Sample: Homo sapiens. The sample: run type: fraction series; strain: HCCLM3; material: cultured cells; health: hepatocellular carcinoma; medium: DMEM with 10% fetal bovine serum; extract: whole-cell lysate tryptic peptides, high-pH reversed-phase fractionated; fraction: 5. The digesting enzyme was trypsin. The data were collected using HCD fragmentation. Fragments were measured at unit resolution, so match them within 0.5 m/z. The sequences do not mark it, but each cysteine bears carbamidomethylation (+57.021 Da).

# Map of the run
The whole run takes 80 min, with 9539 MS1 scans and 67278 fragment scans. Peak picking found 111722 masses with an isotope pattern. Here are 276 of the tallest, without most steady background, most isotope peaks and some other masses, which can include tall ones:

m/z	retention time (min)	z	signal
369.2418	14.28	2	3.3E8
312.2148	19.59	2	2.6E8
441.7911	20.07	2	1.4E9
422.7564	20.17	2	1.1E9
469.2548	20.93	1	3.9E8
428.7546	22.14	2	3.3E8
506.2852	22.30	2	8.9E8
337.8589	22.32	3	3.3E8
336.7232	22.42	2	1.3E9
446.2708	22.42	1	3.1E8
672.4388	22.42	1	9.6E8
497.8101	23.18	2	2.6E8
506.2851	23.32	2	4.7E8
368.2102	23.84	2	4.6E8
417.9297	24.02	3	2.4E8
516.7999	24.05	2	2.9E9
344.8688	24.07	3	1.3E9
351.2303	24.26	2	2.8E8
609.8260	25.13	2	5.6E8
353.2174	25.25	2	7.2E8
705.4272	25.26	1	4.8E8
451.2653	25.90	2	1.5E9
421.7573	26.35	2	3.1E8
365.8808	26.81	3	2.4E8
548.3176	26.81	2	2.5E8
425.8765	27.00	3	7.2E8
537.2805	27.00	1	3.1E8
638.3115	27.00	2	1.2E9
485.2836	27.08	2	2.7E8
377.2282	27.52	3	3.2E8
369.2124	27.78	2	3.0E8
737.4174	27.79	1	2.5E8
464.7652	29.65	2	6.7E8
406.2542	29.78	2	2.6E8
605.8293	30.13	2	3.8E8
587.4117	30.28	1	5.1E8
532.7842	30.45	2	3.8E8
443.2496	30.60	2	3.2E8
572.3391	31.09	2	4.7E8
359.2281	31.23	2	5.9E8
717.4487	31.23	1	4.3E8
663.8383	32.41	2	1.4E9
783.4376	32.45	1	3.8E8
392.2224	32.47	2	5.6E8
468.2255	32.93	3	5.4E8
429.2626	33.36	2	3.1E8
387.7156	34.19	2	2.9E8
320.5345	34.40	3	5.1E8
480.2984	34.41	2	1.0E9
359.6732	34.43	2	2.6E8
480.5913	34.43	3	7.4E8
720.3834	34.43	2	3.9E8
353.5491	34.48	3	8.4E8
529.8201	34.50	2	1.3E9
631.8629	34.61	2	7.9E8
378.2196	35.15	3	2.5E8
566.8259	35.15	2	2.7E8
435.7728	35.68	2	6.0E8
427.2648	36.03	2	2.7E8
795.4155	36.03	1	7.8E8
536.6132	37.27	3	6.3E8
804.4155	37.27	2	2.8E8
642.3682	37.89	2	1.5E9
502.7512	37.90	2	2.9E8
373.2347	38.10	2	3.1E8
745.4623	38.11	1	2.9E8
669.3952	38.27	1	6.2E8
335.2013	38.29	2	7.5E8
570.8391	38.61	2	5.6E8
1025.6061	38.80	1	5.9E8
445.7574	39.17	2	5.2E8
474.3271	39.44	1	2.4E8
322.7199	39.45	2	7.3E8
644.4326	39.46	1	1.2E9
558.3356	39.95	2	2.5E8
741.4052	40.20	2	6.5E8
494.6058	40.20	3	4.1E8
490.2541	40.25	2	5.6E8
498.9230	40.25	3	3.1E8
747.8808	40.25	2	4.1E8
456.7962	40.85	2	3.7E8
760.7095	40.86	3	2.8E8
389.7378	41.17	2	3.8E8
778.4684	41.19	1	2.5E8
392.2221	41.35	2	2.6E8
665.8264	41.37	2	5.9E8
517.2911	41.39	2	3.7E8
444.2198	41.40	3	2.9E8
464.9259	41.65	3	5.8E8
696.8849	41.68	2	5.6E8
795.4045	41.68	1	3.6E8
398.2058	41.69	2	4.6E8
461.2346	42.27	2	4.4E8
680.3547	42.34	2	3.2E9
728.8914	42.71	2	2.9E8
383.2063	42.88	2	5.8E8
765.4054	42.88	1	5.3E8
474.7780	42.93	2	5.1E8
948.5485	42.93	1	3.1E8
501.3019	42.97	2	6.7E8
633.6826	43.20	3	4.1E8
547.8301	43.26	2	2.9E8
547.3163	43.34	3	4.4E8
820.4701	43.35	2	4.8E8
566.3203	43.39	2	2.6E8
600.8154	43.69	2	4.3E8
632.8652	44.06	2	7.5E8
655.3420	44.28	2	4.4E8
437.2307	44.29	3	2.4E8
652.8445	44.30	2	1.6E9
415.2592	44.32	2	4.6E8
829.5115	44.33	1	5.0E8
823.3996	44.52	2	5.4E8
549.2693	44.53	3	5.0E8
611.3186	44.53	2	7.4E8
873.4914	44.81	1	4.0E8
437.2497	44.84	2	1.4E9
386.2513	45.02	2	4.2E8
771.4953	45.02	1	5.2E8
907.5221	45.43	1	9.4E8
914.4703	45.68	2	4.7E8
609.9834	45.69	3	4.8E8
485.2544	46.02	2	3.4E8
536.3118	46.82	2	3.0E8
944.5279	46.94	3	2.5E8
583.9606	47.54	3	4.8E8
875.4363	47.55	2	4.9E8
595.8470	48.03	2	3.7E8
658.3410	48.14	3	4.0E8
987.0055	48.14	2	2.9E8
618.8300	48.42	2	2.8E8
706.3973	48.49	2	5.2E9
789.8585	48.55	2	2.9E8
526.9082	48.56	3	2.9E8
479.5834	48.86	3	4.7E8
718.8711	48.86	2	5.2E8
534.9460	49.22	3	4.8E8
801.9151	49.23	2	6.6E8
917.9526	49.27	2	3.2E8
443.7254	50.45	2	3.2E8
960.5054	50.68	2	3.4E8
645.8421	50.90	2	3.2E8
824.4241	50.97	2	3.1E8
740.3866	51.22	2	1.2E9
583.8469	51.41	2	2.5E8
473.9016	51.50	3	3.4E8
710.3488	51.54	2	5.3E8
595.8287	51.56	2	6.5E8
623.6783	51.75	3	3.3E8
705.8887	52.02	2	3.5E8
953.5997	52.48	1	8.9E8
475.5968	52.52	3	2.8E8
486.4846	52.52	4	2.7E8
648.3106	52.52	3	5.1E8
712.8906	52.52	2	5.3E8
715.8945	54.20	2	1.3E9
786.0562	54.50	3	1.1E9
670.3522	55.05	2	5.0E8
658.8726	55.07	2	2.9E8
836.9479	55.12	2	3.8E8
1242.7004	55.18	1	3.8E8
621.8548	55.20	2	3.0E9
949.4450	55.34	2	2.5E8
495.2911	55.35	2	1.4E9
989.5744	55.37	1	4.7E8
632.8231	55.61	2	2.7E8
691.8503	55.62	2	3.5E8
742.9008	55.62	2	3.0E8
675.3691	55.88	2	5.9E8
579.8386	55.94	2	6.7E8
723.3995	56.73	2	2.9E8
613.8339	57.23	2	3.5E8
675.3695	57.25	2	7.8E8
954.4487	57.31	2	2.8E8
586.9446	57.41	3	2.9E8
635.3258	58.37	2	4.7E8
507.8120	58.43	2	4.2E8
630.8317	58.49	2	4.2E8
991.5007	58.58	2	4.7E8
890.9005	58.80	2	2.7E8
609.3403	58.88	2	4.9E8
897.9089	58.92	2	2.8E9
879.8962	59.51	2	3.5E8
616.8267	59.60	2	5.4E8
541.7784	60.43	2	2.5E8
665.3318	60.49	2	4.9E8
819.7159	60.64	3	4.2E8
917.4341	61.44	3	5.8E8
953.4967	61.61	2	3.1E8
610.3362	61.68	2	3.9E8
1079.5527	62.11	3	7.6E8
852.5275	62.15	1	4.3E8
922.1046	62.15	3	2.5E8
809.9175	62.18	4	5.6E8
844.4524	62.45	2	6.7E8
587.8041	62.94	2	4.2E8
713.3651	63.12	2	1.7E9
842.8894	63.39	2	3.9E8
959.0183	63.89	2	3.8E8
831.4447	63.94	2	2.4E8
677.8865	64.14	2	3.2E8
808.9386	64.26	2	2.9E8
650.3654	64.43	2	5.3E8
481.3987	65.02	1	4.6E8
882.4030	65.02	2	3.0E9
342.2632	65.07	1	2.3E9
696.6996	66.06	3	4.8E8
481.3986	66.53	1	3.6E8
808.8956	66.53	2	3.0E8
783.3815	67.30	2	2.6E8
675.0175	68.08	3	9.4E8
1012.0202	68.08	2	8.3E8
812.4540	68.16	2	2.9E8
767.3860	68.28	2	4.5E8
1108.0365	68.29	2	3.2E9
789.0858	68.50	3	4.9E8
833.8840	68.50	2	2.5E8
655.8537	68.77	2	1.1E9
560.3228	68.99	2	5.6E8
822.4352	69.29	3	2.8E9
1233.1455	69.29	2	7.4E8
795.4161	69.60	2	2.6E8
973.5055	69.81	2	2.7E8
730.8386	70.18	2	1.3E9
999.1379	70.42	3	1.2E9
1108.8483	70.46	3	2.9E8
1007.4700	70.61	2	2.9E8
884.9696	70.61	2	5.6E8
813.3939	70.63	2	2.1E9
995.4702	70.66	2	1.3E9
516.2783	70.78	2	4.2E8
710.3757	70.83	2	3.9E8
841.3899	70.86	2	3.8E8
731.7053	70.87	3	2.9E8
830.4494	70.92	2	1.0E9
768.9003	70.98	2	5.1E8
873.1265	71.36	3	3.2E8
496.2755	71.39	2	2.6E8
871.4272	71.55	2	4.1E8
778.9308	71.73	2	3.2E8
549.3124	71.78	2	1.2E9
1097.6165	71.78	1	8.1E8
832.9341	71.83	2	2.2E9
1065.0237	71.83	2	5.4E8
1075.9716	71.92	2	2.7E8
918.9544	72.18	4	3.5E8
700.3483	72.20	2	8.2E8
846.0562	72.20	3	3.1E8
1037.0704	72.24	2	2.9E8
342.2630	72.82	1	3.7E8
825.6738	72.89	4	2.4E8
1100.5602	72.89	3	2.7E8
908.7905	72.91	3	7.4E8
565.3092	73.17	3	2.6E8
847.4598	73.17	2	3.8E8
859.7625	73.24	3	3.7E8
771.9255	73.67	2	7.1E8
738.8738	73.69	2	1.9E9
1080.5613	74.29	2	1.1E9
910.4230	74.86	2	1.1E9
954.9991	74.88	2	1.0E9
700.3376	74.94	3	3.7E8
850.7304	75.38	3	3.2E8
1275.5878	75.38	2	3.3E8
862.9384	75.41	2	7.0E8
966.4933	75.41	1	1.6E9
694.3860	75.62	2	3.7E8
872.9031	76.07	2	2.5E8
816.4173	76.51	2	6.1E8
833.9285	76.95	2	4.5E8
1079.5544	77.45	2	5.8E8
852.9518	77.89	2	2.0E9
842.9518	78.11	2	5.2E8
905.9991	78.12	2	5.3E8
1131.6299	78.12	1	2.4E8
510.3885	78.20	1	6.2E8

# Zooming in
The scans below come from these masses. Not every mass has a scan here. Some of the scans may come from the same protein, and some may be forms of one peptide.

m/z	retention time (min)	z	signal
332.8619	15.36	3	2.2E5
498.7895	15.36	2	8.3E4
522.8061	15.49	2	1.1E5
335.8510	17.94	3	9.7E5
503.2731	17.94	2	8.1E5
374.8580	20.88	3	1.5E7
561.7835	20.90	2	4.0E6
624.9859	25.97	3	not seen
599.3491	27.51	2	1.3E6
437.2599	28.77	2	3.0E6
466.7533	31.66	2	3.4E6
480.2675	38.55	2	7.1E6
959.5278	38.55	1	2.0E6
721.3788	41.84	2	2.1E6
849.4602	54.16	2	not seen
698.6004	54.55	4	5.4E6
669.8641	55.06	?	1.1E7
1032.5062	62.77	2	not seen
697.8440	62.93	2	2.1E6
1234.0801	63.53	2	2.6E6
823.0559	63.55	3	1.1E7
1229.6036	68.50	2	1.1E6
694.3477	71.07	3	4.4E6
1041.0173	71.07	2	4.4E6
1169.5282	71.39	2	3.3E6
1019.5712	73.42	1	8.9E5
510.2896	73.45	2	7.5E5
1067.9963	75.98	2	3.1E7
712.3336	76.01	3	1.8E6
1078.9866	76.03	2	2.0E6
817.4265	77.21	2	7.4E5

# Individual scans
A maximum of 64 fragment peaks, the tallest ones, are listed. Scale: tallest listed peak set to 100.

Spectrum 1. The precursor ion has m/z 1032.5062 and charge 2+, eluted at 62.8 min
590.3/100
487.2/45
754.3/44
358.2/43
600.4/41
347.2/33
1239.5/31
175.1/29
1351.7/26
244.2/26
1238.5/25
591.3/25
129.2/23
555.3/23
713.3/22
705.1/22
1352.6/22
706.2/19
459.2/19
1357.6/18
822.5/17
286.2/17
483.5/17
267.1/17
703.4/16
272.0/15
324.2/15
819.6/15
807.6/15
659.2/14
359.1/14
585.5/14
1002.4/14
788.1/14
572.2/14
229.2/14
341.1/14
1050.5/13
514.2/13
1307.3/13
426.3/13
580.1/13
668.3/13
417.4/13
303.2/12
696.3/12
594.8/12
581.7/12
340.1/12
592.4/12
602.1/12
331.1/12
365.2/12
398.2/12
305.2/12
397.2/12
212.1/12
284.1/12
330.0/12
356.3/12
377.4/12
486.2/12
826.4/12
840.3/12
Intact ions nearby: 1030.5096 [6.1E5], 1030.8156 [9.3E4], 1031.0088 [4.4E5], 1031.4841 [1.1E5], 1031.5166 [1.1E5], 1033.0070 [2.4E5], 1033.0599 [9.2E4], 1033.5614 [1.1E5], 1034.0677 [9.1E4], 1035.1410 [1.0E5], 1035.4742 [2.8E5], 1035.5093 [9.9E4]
Annotated peaks: y1 = 175.1, y3 = 347.2, y6 = 590.3, y10 = 1050.5, y12 = 1238.5, y13 = 1351.7, b3 = 358.2, b4 = 487.2, b5 = 600.4, b6 = 713.3, b7 = 826.4, b3-H2O = 340.1, a4 = 459.2, a5 or y6-H2O = 572.2, b3 isotope = 359.1, y6 isotope = 591.3, y13 isotope = 1352.6
Suggested sequence: YGHELLISTLMTN(deam)GADTAR (98%)
Source protein: Serine/threonine-protein phosphatase 6 regulatory ankyrin repeat subunit C (ANKRD52, Q8NB46)

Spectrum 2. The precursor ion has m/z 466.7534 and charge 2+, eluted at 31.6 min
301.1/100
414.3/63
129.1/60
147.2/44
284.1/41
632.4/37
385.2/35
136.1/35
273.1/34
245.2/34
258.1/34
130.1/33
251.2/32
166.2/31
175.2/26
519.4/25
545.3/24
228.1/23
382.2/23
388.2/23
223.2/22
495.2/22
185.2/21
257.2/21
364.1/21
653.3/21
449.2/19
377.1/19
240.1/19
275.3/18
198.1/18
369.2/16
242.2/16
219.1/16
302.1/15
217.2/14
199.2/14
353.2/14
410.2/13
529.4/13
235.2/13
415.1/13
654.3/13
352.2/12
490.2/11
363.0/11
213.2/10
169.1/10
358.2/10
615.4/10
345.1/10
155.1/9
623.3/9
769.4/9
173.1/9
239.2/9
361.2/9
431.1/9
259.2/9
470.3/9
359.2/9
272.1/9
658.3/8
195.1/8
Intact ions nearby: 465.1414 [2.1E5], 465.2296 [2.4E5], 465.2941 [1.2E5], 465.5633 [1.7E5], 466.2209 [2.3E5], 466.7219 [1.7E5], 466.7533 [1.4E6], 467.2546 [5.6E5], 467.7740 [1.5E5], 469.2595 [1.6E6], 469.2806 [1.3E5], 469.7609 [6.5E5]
Annotated peaks: y1 = 147.2, y2 = 275.3, y3 = 388.2, y4 = 519.4, y5 = 632.4, y6 = 769.4, y6 2+ = 385.2, b2 = 301.1, b3 = 414.3, b4 = 545.3, b5 = 658.3, y1-H2O = 129.1, y2-H2O = 257.2, y5-NH3 = 615.4, a2 = 273.1, b3 isotope = 415.1
Suggested sequence: YHLMLQK (99%)
Source protein: E3 ubiquitin-protein ligase HUWE1 (HUWE1, Q7Z6Z7)

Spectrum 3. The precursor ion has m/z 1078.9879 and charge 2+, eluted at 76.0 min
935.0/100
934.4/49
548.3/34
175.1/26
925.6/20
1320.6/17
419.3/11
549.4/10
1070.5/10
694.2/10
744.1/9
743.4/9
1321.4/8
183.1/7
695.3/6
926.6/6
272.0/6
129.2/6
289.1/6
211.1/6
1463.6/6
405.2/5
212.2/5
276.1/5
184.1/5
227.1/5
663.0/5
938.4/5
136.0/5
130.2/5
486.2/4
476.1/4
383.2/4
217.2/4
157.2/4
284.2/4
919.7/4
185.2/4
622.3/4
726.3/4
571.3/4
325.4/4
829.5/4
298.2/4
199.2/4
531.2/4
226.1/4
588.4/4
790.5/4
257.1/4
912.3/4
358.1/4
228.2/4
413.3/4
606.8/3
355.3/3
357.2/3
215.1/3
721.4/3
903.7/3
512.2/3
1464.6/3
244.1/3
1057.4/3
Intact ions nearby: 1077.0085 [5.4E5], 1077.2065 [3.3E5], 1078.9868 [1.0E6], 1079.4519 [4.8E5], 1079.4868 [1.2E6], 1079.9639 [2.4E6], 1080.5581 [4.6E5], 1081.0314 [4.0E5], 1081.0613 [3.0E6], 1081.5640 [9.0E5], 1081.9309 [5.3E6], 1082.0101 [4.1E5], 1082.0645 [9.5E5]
Annotated peaks: y3 = 419.3, y4 = 548.3, y16 2+ = 829.5, y18 2+ = 934.4, b7 = 694.2, y2-NH3 = 289.1, y4-NH3 = 531.2, y18-H2O 2+ = 925.6, b3-H2O = 272.0, y1 or b2 = 175.1, y4 isotope = 549.4
Suggested sequence: SSDPLGDTASNLGSAVDELMR and a sodium ion in place of a proton (+21.982 Da), position not fixed by the fragments (40%)
Source protein: E3 ubiquitin-protein ligase HUWE1 (HUWE1, Q7Z6Z7), if the peptide is right

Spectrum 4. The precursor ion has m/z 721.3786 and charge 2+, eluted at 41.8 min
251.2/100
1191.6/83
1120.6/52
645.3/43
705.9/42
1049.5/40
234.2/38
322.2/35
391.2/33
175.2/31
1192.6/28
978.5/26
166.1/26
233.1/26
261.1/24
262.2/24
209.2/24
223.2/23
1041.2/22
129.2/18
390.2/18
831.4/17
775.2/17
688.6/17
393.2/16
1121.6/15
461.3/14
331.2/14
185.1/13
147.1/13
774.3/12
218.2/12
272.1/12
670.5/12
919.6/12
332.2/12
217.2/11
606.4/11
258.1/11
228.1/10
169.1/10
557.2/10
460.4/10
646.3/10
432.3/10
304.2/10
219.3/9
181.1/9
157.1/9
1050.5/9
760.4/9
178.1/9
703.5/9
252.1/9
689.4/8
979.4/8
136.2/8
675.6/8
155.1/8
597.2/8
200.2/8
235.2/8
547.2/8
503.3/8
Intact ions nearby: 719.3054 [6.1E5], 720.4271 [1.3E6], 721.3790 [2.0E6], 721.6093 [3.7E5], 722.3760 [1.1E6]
Annotated peaks: y1 = 175.2, y4 = 432.3, y6 = 645.3, y7 = 760.4, y8 = 831.4, y9 = 978.5, y10 = 1049.5, y11 = 1120.6, y12 = 1191.6, b2 = 251.2, b3 = 322.2, b4 = 393.2, y1-H2O = 157.1, b2-H2O = 233.1, b3-H2O = 304.2, a2 = 223.2, y6 isotope = 646.3, y9 isotope = 979.4, y10 isotope = 1050.5, y11 isotope = 1121.6, y12 isotope = 1192.6
Suggested sequence: LHAAAFADNVSGLR (99%)
Source protein: Serine/threonine-protein phosphatase 6 regulatory ankyrin repeat subunit C (ANKRD52, Q8NB46)

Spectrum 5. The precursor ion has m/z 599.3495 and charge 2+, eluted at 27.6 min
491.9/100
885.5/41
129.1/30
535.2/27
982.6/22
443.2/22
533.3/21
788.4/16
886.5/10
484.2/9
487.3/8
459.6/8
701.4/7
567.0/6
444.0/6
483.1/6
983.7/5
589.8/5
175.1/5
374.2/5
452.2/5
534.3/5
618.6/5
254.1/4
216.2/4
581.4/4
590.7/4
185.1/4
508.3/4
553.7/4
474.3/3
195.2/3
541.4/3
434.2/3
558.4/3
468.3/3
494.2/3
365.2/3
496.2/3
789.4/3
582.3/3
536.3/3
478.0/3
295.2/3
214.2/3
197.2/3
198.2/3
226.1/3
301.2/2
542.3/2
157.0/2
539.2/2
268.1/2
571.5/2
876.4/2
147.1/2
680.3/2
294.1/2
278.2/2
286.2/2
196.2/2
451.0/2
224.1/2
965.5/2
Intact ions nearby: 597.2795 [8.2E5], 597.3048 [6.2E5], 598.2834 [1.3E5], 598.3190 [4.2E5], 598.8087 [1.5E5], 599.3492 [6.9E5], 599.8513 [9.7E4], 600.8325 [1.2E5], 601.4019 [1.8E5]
Annotated peaks: y1 = 175.1, y4 = 374.2, y5 = 487.3, y7 = 701.4, y8 = 788.4, y9 = 885.5, y9 2+ = 443.2, y10 = 982.6, y10 2+ = 491.9, b2 = 216.2, y1-H2O = 157.0, y2-H2O = 214.2, y3-NH3 = 286.2, b3-H2O = 295.2, b6-NH3 = 581.4, y8 isotope = 789.4, y9 isotope = 886.5, y10 isotope = 983.7
Suggested sequence: SKPPSTLLAAGR (98%)
Source protein: Rho guanine nucleotide exchange factor 28 (ARHGEF28, Q8N1W1)

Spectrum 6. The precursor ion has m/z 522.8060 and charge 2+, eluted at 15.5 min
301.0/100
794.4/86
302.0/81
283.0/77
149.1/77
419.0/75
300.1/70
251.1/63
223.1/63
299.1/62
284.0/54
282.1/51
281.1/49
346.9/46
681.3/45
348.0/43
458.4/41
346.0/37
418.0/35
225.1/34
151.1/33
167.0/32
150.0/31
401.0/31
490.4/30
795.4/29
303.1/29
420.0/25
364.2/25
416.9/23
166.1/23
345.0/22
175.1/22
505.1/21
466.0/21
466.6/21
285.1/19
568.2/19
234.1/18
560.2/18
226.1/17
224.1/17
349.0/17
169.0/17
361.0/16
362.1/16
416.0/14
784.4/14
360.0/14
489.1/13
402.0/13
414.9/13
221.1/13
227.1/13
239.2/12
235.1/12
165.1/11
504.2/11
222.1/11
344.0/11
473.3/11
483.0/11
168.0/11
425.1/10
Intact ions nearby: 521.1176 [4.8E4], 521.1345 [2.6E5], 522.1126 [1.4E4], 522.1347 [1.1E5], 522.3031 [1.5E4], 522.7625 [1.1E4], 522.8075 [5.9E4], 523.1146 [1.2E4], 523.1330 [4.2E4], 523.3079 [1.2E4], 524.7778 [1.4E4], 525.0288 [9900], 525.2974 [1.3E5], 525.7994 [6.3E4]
Annotated peaks: y1 = 175.1, y4 = 568.2, y5 = 681.3, y6 = 794.4, b2 = 251.1, b3 = 364.2, a2 = 223.1, y6 isotope = 795.4
Suggested sequence: IHLIQHQR (50%) / LHLIQHQR (50%)
The sequence fits with Ile and with Leu.
Source protein: Zinc finger protein 713 (ZNF713, Q8N859) (or a close relative)

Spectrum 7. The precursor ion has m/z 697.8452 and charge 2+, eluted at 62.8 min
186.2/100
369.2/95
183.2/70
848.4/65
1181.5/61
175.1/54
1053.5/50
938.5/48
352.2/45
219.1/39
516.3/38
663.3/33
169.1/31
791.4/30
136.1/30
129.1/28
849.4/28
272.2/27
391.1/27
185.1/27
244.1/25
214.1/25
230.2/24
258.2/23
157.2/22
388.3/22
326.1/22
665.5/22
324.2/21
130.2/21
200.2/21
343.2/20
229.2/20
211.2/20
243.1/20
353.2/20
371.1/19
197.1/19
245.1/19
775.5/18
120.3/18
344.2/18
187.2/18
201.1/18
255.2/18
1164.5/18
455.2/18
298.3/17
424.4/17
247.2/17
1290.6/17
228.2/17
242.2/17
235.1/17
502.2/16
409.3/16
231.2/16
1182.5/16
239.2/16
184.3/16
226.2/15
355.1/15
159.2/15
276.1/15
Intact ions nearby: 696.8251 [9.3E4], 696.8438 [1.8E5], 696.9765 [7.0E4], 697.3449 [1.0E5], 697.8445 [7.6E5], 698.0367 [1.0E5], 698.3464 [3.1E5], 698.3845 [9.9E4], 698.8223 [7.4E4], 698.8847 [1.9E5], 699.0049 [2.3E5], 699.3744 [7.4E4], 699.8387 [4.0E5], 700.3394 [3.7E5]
Annotated peaks: y1 = 175.1, y2 = 272.2, y3 = 369.2, y4 = 516.3, y5 = 663.3, y6 = 791.4, y7 = 938.5, y8 = 1053.5, y9 = 1181.5, b2 = 214.1, y1-H2O = 157.2, y2-NH3 = 255.2, y3-NH3 = 352.2, y9-NH3 = 1164.5, b2-NH3 = 197.1, b3-H2O = 324.2, a2 = 186.2, y9 isotope = 1182.5
Suggested sequence: NVQDFQFFPPR (99%)
Source protein: SWI/SNF-related matrix-associated actin-dependent regulator of chromatin subfamily A member 5 (SMARCA5, O60264) (or a close relative)

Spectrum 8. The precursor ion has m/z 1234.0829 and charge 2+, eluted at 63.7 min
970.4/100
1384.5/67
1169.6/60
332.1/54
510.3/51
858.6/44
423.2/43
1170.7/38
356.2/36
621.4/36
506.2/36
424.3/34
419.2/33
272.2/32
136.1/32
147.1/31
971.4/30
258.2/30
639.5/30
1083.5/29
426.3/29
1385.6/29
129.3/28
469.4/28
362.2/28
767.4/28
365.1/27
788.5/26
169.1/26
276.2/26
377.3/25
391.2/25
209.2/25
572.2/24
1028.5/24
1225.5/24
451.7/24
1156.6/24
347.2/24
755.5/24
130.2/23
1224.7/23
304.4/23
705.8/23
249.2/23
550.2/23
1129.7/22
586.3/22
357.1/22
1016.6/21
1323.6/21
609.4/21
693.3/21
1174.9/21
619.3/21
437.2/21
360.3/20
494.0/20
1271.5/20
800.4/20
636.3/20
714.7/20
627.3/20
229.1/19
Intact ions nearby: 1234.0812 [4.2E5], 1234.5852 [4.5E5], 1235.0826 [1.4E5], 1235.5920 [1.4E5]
Annotated peaks: y1 = 147.1, y2 = 276.2, y3 = 423.2, y4 = 510.3, y8 = 970.4, y9 = 1083.5, b5 = 506.2, b7 = 767.4, b9 = 1028.5, b10 = 1156.6, b12 = 1384.5, y2-H2O = 258.2, imm. Y = 136.1, y8 isotope = 971.4, b12 isotope = 1385.6
Suggested sequence: LPSAHTCFNQLDLPAYESFEK (99%)
Source protein: E3 ubiquitin-protein ligase HUWE1 (HUWE1, Q7Z6Z7)

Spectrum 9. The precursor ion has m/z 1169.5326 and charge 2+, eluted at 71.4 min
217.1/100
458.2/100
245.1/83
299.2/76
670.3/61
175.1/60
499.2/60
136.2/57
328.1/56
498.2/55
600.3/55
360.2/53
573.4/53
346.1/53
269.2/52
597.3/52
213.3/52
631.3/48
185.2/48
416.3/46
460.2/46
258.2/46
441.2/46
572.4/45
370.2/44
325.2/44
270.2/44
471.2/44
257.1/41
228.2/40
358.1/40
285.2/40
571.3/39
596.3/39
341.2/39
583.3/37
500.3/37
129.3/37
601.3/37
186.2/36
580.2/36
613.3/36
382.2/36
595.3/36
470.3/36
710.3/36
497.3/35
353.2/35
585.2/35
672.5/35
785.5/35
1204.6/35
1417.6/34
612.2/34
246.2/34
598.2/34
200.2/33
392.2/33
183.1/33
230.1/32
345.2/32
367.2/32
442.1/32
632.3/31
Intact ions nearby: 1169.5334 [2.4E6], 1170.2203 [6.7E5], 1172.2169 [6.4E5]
Annotated peaks: y1 = 175.1, y4 = 498.2, y5 = 585.2, y6 = 672.5, b2 = 230.1, b4 = 416.3, b3-H2O = 299.2
Suggested sequence: QTSVPDQM(ox)DNTSSVCSSPLIR (90%)
Source protein: Sorting nexin-16 (SNX16, P57768)

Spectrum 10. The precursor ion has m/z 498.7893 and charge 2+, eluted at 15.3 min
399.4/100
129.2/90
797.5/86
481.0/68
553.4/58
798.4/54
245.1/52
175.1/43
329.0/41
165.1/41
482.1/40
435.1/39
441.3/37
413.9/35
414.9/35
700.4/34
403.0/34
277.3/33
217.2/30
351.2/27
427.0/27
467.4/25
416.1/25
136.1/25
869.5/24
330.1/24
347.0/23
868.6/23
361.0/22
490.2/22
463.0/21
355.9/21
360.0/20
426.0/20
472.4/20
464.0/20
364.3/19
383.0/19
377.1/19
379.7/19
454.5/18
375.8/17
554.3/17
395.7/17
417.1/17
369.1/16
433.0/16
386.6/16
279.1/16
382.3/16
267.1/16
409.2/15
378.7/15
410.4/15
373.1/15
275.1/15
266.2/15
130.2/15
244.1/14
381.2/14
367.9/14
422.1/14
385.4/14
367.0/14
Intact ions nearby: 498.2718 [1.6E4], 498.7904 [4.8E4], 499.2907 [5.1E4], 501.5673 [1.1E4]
Annotated peaks: y1 = 175.1, y4 = 553.4, y4 2+ = 277.3, y5 = 700.4, y6 = 797.5, y6 2+ = 399.4, y7 = 868.6, y7 2+ = 435.1, y4 isotope = 554.3, y6 isotope = 798.4
Suggested sequence: KAPFHQLR (99%)
Source protein: SWI/SNF-related matrix-associated actin-dependent regulator of chromatin subfamily A member 5 (SMARCA5, O60264) (or a close relative)

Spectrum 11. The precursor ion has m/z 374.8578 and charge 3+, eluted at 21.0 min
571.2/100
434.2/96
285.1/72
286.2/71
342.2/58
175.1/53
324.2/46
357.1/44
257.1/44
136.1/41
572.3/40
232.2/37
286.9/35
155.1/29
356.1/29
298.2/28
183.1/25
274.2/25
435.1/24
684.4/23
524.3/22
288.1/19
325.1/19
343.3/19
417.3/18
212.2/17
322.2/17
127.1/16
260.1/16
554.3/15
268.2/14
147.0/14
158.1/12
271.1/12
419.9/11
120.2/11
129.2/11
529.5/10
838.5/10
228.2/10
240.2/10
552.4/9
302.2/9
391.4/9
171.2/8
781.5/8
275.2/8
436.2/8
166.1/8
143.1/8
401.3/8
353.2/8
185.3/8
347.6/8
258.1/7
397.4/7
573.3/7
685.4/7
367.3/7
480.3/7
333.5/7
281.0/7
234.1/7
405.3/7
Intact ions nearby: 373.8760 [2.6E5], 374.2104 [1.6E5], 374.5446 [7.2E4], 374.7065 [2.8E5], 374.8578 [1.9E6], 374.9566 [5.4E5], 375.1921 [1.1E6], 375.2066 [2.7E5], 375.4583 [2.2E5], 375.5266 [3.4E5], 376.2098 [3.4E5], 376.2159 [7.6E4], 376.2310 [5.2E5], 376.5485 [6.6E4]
Annotated peaks: y1 = 175.1, y2 = 274.2, y3 = 434.2, y4 = 571.2, y5 = 684.4, y6 = 781.5, y6 2+ = 391.4, y7 = 838.5, y7 2+ = 419.9, b2 = 285.1, b2 2+ = 143.1, b3 = 342.2, b5 = 552.4, y1-NH3 = 158.1, y4-NH3 = 554.3, b3-H2O = 324.2, a2 = 257.1, imm. F = 120.2, y3 isotope = 435.1, y4 isotope = 572.3, y5 isotope = 685.4
Suggested sequence: HFGPIHCVR (99%)
Source protein: Serine-threonine kinase receptor-associated protein (STRAP, Q9Y3F4)

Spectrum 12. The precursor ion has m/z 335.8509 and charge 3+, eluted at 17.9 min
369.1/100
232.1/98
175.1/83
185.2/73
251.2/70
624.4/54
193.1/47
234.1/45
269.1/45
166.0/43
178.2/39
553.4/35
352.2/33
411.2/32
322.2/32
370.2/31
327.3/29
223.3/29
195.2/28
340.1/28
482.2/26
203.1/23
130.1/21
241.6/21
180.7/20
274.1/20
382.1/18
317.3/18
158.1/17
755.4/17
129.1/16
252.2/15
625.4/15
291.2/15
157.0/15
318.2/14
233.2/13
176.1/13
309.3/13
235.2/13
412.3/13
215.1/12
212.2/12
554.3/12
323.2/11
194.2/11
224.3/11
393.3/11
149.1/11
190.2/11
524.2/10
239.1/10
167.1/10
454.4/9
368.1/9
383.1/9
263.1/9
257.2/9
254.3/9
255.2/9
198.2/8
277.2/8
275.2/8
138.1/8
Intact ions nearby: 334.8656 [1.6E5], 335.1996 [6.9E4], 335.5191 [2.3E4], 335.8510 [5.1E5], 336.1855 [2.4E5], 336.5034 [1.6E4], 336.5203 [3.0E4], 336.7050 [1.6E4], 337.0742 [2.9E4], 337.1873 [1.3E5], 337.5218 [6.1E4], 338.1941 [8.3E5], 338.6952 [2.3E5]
Annotated peaks: y1 = 175.1, y2 = 232.1, y3 = 369.1, y4 = 482.2, y4 2+ = 241.6, y5 = 553.4, y5 2+ = 277.2, y6 = 624.4, y7 = 755.4, b2 = 251.2, b3 = 382.1, b5 = 524.2, b5 2+ = 263.1, y3 2+ or y5 3+ = 185.2, y3 isotope = 370.2, y5 isotope = 554.3, y6 isotope = 625.4
Suggested sequence: LHMAAIHGR (99%)
Source protein: Serine/threonine-protein phosphatase 6 regulatory ankyrin repeat subunit C (ANKRD52, Q8NB46)

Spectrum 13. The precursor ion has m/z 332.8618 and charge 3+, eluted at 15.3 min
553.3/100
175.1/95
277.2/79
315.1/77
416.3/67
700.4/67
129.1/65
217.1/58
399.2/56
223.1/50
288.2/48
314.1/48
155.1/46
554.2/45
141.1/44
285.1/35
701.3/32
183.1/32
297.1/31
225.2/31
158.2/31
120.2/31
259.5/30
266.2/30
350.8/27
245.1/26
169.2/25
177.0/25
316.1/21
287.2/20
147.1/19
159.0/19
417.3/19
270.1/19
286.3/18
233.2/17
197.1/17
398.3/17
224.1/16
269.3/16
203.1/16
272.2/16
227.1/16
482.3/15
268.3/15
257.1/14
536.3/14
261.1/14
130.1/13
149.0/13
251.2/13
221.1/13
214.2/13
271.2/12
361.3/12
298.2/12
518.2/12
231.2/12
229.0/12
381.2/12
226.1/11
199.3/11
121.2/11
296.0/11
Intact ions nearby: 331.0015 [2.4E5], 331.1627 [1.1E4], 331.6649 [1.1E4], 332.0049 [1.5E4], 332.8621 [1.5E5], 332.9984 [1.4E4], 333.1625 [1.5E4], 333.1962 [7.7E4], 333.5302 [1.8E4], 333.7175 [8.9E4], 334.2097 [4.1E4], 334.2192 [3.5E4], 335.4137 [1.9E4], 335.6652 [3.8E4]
The same neutral mass as scan 10, at another charge and at about the same time. Shared peaks include scan 10's y1, y4, y4 2+, y5 and y6 2+.
Annotated peaks: y1 = 175.1, y2 = 288.2, y3 = 416.3, y4 = 553.3, y4 2+ = 277.2, y5 = 700.4, y5 2+ = 350.8, y6 2+ = 399.2, b3 = 297.1, b3 2+ = 149.0, b4 2+ = 223.1, y2-H2O = 270.1, y3-H2O = 398.3, b2-NH3 = 183.1, imm. F = 120.2, y3 isotope = 417.3, y4 isotope = 554.2, y5 isotope = 701.3
Suggested sequence: KAPFHQLR (99%)
Source protein: SWI/SNF-related matrix-associated actin-dependent regulator of chromatin subfamily A member 5 (SMARCA5, O60264) (or a close relative)

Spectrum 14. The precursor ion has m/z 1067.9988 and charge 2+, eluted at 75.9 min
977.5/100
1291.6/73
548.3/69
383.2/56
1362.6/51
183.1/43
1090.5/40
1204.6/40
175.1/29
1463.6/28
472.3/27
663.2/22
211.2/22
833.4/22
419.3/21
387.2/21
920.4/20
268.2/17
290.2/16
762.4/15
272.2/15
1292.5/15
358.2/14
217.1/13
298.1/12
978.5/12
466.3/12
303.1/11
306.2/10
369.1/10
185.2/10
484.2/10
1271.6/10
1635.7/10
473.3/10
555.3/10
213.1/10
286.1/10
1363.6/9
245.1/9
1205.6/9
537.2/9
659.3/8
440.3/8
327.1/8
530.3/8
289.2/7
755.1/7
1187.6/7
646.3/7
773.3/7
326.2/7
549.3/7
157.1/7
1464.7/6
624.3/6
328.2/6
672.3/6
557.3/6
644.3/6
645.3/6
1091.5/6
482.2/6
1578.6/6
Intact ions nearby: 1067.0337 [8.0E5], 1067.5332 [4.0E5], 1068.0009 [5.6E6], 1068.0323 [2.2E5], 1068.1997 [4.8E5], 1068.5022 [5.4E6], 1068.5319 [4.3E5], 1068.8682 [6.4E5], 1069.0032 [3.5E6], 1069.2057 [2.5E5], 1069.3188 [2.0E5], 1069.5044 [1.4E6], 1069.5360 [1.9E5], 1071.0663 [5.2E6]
Annotated peaks: y2 = 306.2, y3 = 419.3, y4 = 548.3, y5 = 663.2, y6 = 762.4, y7 = 833.4, y8 = 920.4, y9 = 977.5, y10 = 1090.5, y11 = 1204.6, y12 = 1291.6, y13 = 1362.6, y14 = 1463.6, y15 = 1578.6, y16 = 1635.7, b3 = 290.2, b4 = 387.2, b6 = 557.3, b7 = 672.3, b8 = 773.3, y2-NH3 = 289.2, y4-H2O = 530.3, b3-H2O = 272.2, b4-H2O = 369.1, b5-H2O = 482.2, a5 = 472.3, a7 = 644.3, y1 or b2 = 175.1, y4 isotope = 549.3, y9 isotope = 978.5, y10 isotope = 1091.5, y11 isotope = 1205.6, y12 isotope = 1292.5, y13 isotope = 1363.6, y14 isotope = 1464.7
Suggested sequence: SSDPLGDTASNLGSAVDELMR (99%)
Source protein: E3 ubiquitin-protein ligase HUWE1 (HUWE1, Q7Z6Z7)

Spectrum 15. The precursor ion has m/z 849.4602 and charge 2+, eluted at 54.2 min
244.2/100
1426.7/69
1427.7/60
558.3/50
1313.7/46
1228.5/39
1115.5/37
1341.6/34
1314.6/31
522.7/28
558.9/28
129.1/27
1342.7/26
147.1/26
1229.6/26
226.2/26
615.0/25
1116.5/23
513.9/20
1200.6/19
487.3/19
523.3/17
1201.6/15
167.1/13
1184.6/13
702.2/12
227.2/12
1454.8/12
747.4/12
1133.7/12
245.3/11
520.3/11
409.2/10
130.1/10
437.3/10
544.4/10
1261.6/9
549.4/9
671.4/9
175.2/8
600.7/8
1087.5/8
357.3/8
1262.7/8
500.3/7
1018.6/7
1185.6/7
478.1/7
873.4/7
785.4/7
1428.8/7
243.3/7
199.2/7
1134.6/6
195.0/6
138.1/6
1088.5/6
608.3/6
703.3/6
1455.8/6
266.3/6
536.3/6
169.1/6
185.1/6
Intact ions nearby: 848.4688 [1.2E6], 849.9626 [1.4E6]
Annotated peaks: y1 = 147.1, y2 = 244.2, y3 = 357.3, y11 = 1133.7, y12 = 1261.6, b2 = 243.3, b4 = 437.3, b6 = 702.2, b9 2+ = 487.3, b10 2+ = 522.7, b11 = 1115.5, b12 = 1228.5, b12 2+ = 615.0, b13 = 1341.6, b13 2+ = 671.4, b14 = 1454.8, y1-H2O = 129.1, a4 = 409.2, a11 = 1087.5, a12 = 1200.6, a13 = 1313.7, a14 = 1426.7, b11 2+ or y11-H2O 2+ = 558.3, b6 isotope = 703.3, b11 isotope = 1116.5, y11 isotope = 1134.6, b12 isotope = 1229.6, y12 isotope = 1262.7, b13 isotope = 1342.7
Suggested sequence: IEGHQDAVTAALLIPK with a sodium ion in place of a proton (+21.982 Da) (unlocalised) (90%)
Source protein: WD repeat and FYVE domain-containing protein 1 (WDFY1, Q8IWB7)

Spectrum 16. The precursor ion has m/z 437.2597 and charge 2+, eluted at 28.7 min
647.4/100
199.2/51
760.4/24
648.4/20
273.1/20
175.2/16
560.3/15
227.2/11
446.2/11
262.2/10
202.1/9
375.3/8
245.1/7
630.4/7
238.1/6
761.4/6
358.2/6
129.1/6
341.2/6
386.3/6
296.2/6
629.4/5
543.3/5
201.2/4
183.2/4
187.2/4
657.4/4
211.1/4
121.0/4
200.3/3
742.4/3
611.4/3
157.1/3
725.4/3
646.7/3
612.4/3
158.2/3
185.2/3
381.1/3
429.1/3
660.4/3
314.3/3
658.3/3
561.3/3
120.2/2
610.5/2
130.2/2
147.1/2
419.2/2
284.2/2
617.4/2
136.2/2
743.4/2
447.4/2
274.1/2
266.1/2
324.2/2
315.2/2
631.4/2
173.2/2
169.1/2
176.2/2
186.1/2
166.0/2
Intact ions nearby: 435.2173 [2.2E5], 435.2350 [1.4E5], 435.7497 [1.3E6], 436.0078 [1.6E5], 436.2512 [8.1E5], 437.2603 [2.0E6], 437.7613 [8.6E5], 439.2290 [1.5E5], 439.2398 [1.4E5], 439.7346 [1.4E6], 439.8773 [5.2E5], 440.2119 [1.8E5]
Annotated peaks: y1 = 175.2, y2 = 262.2, y3 = 375.3, y4 = 446.2, y5 = 560.3, y6 = 647.4, y7 = 760.4, b2 = 227.2, b3 = 314.3, b6 = 612.4, y1-H2O = 157.1, y2-NH3 = 245.1, y3-NH3 = 358.2, y5-NH3 = 543.3, y6-H2O = 629.4, y6-NH3 = 630.4, y7-H2O = 742.4, b3-H2O = 296.2, a2 = 199.2, y4 isotope = 447.4, y5 isotope = 561.3, y6-NH3 isotope = 631.4, y6 isotope = 648.4, y7 isotope = 761.4
Suggested sequence: LLSNAISR (99%)
Source protein: E3 ubiquitin-protein ligase SMURF1 (SMURF1, Q9HCE7)

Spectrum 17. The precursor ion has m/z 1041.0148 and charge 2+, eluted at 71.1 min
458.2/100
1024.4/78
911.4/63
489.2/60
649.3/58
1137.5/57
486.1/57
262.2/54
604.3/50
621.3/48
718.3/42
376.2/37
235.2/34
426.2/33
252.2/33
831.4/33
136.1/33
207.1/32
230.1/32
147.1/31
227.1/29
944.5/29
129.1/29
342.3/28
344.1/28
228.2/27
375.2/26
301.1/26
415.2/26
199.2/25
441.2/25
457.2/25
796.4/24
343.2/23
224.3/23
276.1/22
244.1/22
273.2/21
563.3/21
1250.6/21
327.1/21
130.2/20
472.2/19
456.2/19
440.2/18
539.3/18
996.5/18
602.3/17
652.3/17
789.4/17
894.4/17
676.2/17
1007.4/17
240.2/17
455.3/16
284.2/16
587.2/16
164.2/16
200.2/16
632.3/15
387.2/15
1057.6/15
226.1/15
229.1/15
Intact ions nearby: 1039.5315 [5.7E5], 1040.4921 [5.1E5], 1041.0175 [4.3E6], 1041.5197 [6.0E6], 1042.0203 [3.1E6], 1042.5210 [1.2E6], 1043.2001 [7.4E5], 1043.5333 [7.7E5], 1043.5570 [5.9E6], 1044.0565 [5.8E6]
Annotated peaks: y1 = 147.1, y2 = 262.2, y3 = 375.2, y4 = 489.2, y5 = 604.3, y6 = 718.3, y7 = 831.4, y8 = 944.5, y9 = 1057.6, b2 = 235.2, b4 = 486.1, b5 = 649.3, b6 = 796.4, b7 = 911.4, b8 = 1024.4, b9 = 1137.5, b10 = 1250.6, y1-H2O = 129.1, y2-H2O = 244.1, y4-NH3 = 472.2, y5-NH3 = 587.2, b5-NH3 = 632.3, b7-NH3 = 894.4, b8-NH3 = 1007.4, a2 = 207.1, a4 = 458.2, a5 = 621.3, a8 or y16-H2O 2+ = 996.5, imm. Y = 136.1
Suggested sequence: AYNHYFDLIIINDNLDK (99%)
Source protein: Protein PALS2 (PALS2, Q9NZW5)

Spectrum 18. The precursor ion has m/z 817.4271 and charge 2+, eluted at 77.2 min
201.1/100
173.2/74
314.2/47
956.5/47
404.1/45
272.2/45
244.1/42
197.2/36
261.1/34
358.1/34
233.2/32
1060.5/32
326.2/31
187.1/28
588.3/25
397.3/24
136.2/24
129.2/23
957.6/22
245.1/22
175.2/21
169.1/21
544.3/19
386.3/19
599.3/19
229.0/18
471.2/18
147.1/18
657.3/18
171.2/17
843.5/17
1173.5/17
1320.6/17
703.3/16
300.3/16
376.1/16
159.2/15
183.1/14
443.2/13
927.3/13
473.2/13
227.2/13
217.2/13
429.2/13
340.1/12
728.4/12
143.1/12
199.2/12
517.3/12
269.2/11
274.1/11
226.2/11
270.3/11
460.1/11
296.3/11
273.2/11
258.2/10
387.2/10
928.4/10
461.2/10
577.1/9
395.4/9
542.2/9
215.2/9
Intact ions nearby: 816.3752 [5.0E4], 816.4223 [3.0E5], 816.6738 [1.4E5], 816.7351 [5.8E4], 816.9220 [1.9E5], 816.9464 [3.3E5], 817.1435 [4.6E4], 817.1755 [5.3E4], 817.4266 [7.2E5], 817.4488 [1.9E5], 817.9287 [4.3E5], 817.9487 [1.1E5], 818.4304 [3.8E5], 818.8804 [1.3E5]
Annotated peaks: y1 = 147.1, y2 = 244.1, y3 = 404.1, y4 = 517.3, y5 = 588.3, y6 = 703.3, y8 2+ = 473.2, y9 = 1060.5, y10 = 1173.5, y11 = 1320.6, b2 = 201.1, b3 = 314.2, y2-H2O = 226.2, b2-H2O = 183.1, b3-H2O = 296.3, b4-H2O = 443.2, a2 = 173.2
Suggested sequence: SIIFIDELDALCPK (99%)
Source protein: ATPase family gene 2 protein homolog A (AFG2A, Q8NB90)

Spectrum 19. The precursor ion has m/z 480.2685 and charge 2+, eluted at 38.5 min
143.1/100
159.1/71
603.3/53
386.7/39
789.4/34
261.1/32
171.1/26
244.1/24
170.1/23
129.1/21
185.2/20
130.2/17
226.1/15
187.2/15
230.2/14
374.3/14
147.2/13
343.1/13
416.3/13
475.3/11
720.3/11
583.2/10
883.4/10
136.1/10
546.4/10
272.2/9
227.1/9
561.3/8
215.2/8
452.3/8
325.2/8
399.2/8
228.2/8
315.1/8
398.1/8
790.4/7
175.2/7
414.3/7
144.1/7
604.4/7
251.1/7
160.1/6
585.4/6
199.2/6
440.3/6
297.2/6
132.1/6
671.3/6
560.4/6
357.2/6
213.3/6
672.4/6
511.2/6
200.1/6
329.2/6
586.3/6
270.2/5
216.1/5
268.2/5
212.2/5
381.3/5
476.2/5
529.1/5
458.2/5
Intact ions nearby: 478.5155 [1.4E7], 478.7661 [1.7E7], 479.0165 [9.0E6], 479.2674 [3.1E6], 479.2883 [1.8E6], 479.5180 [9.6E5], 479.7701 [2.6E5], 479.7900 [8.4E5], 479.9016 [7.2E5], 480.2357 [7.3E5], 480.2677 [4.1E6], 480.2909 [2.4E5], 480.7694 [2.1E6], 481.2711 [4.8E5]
Annotated peaks: y1 = 147.2, y2 = 261.1, y3 = 374.3, y4 = 475.3, y5 = 546.4, y6 = 603.3, y7 = 789.4, b2 = 171.1, b4 = 414.3, y1-H2O = 129.1, y2-NH3 = 244.1, y4-NH3 = 458.2, y6-H2O = 585.4, a2 = 143.1, a3 = 329.2, imm. W = 159.1, y6 isotope = 604.4, y7 isotope = 790.4
Suggested sequence: AVWGATLNK (99%)
Source protein: Serine-threonine kinase receptor-associated protein (STRAP, Q9Y3F4)

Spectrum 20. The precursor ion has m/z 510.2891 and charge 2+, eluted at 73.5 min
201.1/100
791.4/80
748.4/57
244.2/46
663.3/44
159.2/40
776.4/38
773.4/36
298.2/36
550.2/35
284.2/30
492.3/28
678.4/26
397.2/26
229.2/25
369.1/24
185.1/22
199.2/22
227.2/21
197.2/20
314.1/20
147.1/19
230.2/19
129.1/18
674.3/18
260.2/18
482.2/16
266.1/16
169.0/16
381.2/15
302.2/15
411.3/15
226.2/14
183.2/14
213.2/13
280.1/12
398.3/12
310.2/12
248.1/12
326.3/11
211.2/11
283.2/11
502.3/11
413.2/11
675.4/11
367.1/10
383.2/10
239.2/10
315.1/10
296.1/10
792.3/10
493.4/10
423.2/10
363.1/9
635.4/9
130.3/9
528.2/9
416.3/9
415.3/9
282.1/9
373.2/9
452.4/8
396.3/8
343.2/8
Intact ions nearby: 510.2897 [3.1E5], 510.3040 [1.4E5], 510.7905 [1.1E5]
Annotated peaks: y1 = 147.1, y2 = 244.2, y6 = 678.4, y7 = 791.4, b2 = 229.2, b4 = 413.2, b5 = 550.2, b6 = 663.3, b7 = 776.4, y1-H2O = 129.1, y2-H2O = 226.2, b2-H2O = 211.2, a2 = 201.1, y7 isotope = 792.3
Suggested sequence: DILADLIPK, carrying a sodium ion in place of a proton (+21.982 Da) at an undetermined site (90%)
Source protein: Citrate synthase, mitochondrial (CS, O75390)

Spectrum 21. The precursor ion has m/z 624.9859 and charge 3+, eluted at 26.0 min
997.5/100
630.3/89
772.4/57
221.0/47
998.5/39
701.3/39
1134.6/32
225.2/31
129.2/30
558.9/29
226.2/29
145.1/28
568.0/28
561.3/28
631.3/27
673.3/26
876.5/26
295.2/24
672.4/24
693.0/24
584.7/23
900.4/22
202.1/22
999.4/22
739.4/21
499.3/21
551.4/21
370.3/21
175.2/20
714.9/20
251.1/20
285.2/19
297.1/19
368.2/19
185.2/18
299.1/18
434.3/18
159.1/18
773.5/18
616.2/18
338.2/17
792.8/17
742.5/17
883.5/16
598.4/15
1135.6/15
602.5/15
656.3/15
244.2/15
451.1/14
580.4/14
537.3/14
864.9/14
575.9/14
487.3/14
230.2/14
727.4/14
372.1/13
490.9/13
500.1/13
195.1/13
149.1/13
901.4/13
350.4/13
Annotated peaks: y1 = 175.2, y3 = 434.3, y5 = 630.3, y6 = 701.3, y7 = 772.4, y8 = 900.4, y9 = 997.5, y9 2+ = 499.3, y10 = 1134.6, y10 2+ = 568.0, y12 2+ = 693.0, y13 2+ = 742.5, y16 2+ = 864.9, b2 = 145.1, b3 = 202.1, b8 = 739.4, b8 2+ = 370.3, b9 = 876.5, b10 2+ = 487.3, b11 2+ = 551.4, y8-NH3 = 883.5, y5 isotope = 631.3, y7 isotope = 773.5, y8 isotope = 901.4, y9 isotope = 998.5, y10 isotope = 1135.6
Suggested sequence: SGGSTVHIHPQAAPVVCR (99%)
Source protein: E3 ubiquitin-protein ligase HUWE1 (HUWE1, Q7Z6Z7)

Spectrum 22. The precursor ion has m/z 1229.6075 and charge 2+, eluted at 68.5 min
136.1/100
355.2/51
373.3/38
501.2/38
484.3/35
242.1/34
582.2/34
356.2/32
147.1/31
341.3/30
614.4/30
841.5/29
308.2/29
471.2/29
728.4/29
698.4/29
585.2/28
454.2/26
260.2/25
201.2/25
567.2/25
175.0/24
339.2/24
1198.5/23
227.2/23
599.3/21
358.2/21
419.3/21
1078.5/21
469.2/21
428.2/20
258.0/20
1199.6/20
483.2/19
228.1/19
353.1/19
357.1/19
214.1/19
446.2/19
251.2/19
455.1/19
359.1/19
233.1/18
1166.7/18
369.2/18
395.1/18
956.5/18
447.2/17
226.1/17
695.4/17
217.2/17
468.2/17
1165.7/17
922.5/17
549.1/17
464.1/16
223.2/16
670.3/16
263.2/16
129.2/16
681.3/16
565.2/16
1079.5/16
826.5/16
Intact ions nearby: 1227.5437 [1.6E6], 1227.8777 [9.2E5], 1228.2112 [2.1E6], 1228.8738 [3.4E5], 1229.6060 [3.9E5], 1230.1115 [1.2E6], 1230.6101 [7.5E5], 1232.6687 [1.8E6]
Annotated peaks: y1 = 147.1, y2 = 260.2, y3 = 373.3, y4 = 501.2, y5 = 614.4, y6 = 728.4, y7 = 841.5, y8 = 956.5, y10 = 1198.5, b2 = 251.2, y2-H2O = 242.1, y3-H2O = 355.2, y4-NH3 = 484.3, b2-H2O = 233.1, b5-H2O = 464.1, a2 = 223.2, a5 = 454.2, y10 isotope = 1199.6
Suggested sequence: YSSSGYSSAEQINQDLNIQLLK (90%)
Source protein: Protein FAM219A (FAM219A, Q8IW50)

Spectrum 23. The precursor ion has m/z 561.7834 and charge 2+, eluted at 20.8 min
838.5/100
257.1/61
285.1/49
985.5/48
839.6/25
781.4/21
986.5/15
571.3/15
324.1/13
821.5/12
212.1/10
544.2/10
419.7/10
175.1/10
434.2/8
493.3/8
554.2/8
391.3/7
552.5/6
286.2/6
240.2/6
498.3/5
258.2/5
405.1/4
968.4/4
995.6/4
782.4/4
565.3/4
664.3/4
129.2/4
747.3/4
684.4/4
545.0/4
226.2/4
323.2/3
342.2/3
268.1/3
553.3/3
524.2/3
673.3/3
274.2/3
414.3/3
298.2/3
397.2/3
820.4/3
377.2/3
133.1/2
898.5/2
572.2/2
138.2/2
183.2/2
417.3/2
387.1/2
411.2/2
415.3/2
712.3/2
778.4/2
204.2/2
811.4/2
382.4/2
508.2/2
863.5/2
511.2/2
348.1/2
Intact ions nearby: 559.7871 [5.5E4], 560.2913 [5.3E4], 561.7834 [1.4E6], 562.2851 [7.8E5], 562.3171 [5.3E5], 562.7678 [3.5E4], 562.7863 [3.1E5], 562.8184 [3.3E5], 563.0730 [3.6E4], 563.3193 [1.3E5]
The same neutral mass as scan 11, in a different charge state and at about the same time. Recurring here: scan 11's y2, y3, y4, y5, y6, y6 2+, y7 and y7 2+.
Annotated peaks: y1 = 175.1, y2 = 274.2, y3 = 434.2, y4 = 571.3, y5 = 684.4, y6 = 781.4, y6 2+ = 391.3, y7 = 838.5, y7 2+ = 419.7, y8 = 985.5, y8 2+ = 493.3, b2 = 285.1, b3 = 342.2, y3-NH3 = 417.3, y4-NH3 = 554.2, y7-H2O = 820.4, y8-NH3 = 968.4, b3-H2O = 324.1, a2 = 257.1, y7-NH3 or a7 = 821.5, y4 isotope = 572.2, y6 isotope = 782.4, y7 isotope = 839.6, y8 isotope = 986.5
Suggested sequence: HFGPIHCVR (99%)
Source protein: Serine-threonine kinase receptor-associated protein (STRAP, Q9Y3F4)

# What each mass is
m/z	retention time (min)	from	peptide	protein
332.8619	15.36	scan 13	KAPFHQLR	SMARCA5 (or a close relative)
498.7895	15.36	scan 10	KAPFHQLR	SMARCA5 (or a close relative)
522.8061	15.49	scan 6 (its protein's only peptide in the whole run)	IHLIQHQR (I or L uncertain)	ZNF713 (or a close relative) (rests on one peptide)
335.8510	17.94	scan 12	LHMAAIHGR	ANKRD52
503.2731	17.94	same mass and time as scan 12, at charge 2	LHMAAIHGR	ANKRD52
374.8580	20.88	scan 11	HFGPIHCVR	STRAP
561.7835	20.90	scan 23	HFGPIHCVR	STRAP
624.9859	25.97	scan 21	SGGSTVHIHPQAAPVVCR	HUWE1
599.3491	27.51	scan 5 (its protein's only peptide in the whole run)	SKPPSTLLAAGR	ARHGEF28 (rests on one peptide)
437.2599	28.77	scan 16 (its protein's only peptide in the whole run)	LLSNAISR	SMURF1 (rests on one peptide)
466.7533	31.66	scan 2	YHLMLQK	HUWE1
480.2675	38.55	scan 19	AVWGATLNK	STRAP
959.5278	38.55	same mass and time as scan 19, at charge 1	AVWGATLNK	STRAP
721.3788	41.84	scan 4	LHAAAFADNVSGLR	ANKRD52
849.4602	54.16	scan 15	IEGHQDAVTAALLIPK plus a sodium ion in place of a proton (+21.982 Da), site not determined	WDFY1
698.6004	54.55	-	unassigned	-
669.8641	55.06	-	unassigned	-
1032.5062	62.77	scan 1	YGHELLISTLMTN(deam)GADTAR	ANKRD52
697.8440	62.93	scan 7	NVQDFQFFPPR	SMARCA5 (or a close relative)
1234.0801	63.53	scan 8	LPSAHTCFNQLDLPAYESFEK	HUWE1
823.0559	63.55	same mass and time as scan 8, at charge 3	LPSAHTCFNQLDLPAYESFEK	HUWE1
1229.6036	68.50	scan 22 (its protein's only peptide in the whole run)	YSSSGYSSAEQINQDLNIQLLK	FAM219A (rests on one peptide)
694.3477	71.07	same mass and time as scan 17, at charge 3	AYNHYFDLIIINDNLDK	PALS2
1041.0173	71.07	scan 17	AYNHYFDLIIINDNLDK	PALS2
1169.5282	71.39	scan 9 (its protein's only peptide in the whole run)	QTSVPDQM(ox)DNTSSVCSSPLIR	SNX16 (rests on one peptide)
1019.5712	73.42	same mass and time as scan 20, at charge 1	DILADLIPK, carrying a sodium ion in place of a proton (+21.982 Da) at an undetermined site	CS
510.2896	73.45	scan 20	DILADLIPK plus a sodium ion in place of a proton (+21.982 Da), site not determined	CS
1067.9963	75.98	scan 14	SSDPLGDTASNLGSAVDELMR	HUWE1
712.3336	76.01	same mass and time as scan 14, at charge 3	SSDPLGDTASNLGSAVDELMR	HUWE1
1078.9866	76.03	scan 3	SSDPLGDTASNLGSAVDELMR with a sodium ion in place of a proton (+21.982 Da) (unlocalised) (only a guess)	HUWE1, if the peptide is right
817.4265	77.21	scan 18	SIIFIDELDALCPK	AFG2A

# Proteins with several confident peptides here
- Scans 1, 4 and 12: 3 peptides of Serine/threonine-protein phosphatase 6 regulatory ankyrin repeat subunit C (ANKRD52, Q8NB46). These scans cover residues 310-318, 349-367 and 862-875 of its 1076 residues.
- Scans 2, 8, 14 and 21: 4 peptides of E3 ubiquitin-protein ligase HUWE1 (HUWE1, Q7Z6Z7). These scans cover residues 648-668, 1150-1156, 3317-3334 and 4335-4355 of its 4374 residues. Scan 3 may belong here too.
- Scans 7, 10 and 13: 2 peptides of SWI/SNF-related matrix-associated actin-dependent regulator of chromatin subfamily A member 5 (SMARCA5, O60264). These scans cover residues 770-780 and 929-936 of its 1052 residues. Each could also come from a close relative.
- Scans 11, 19 and 23: 2 peptides of Serine-threonine kinase receptor-associated protein (STRAP, Q9Y3F4). These scans cover residues 61-69 and 264-272 of its 350 residues.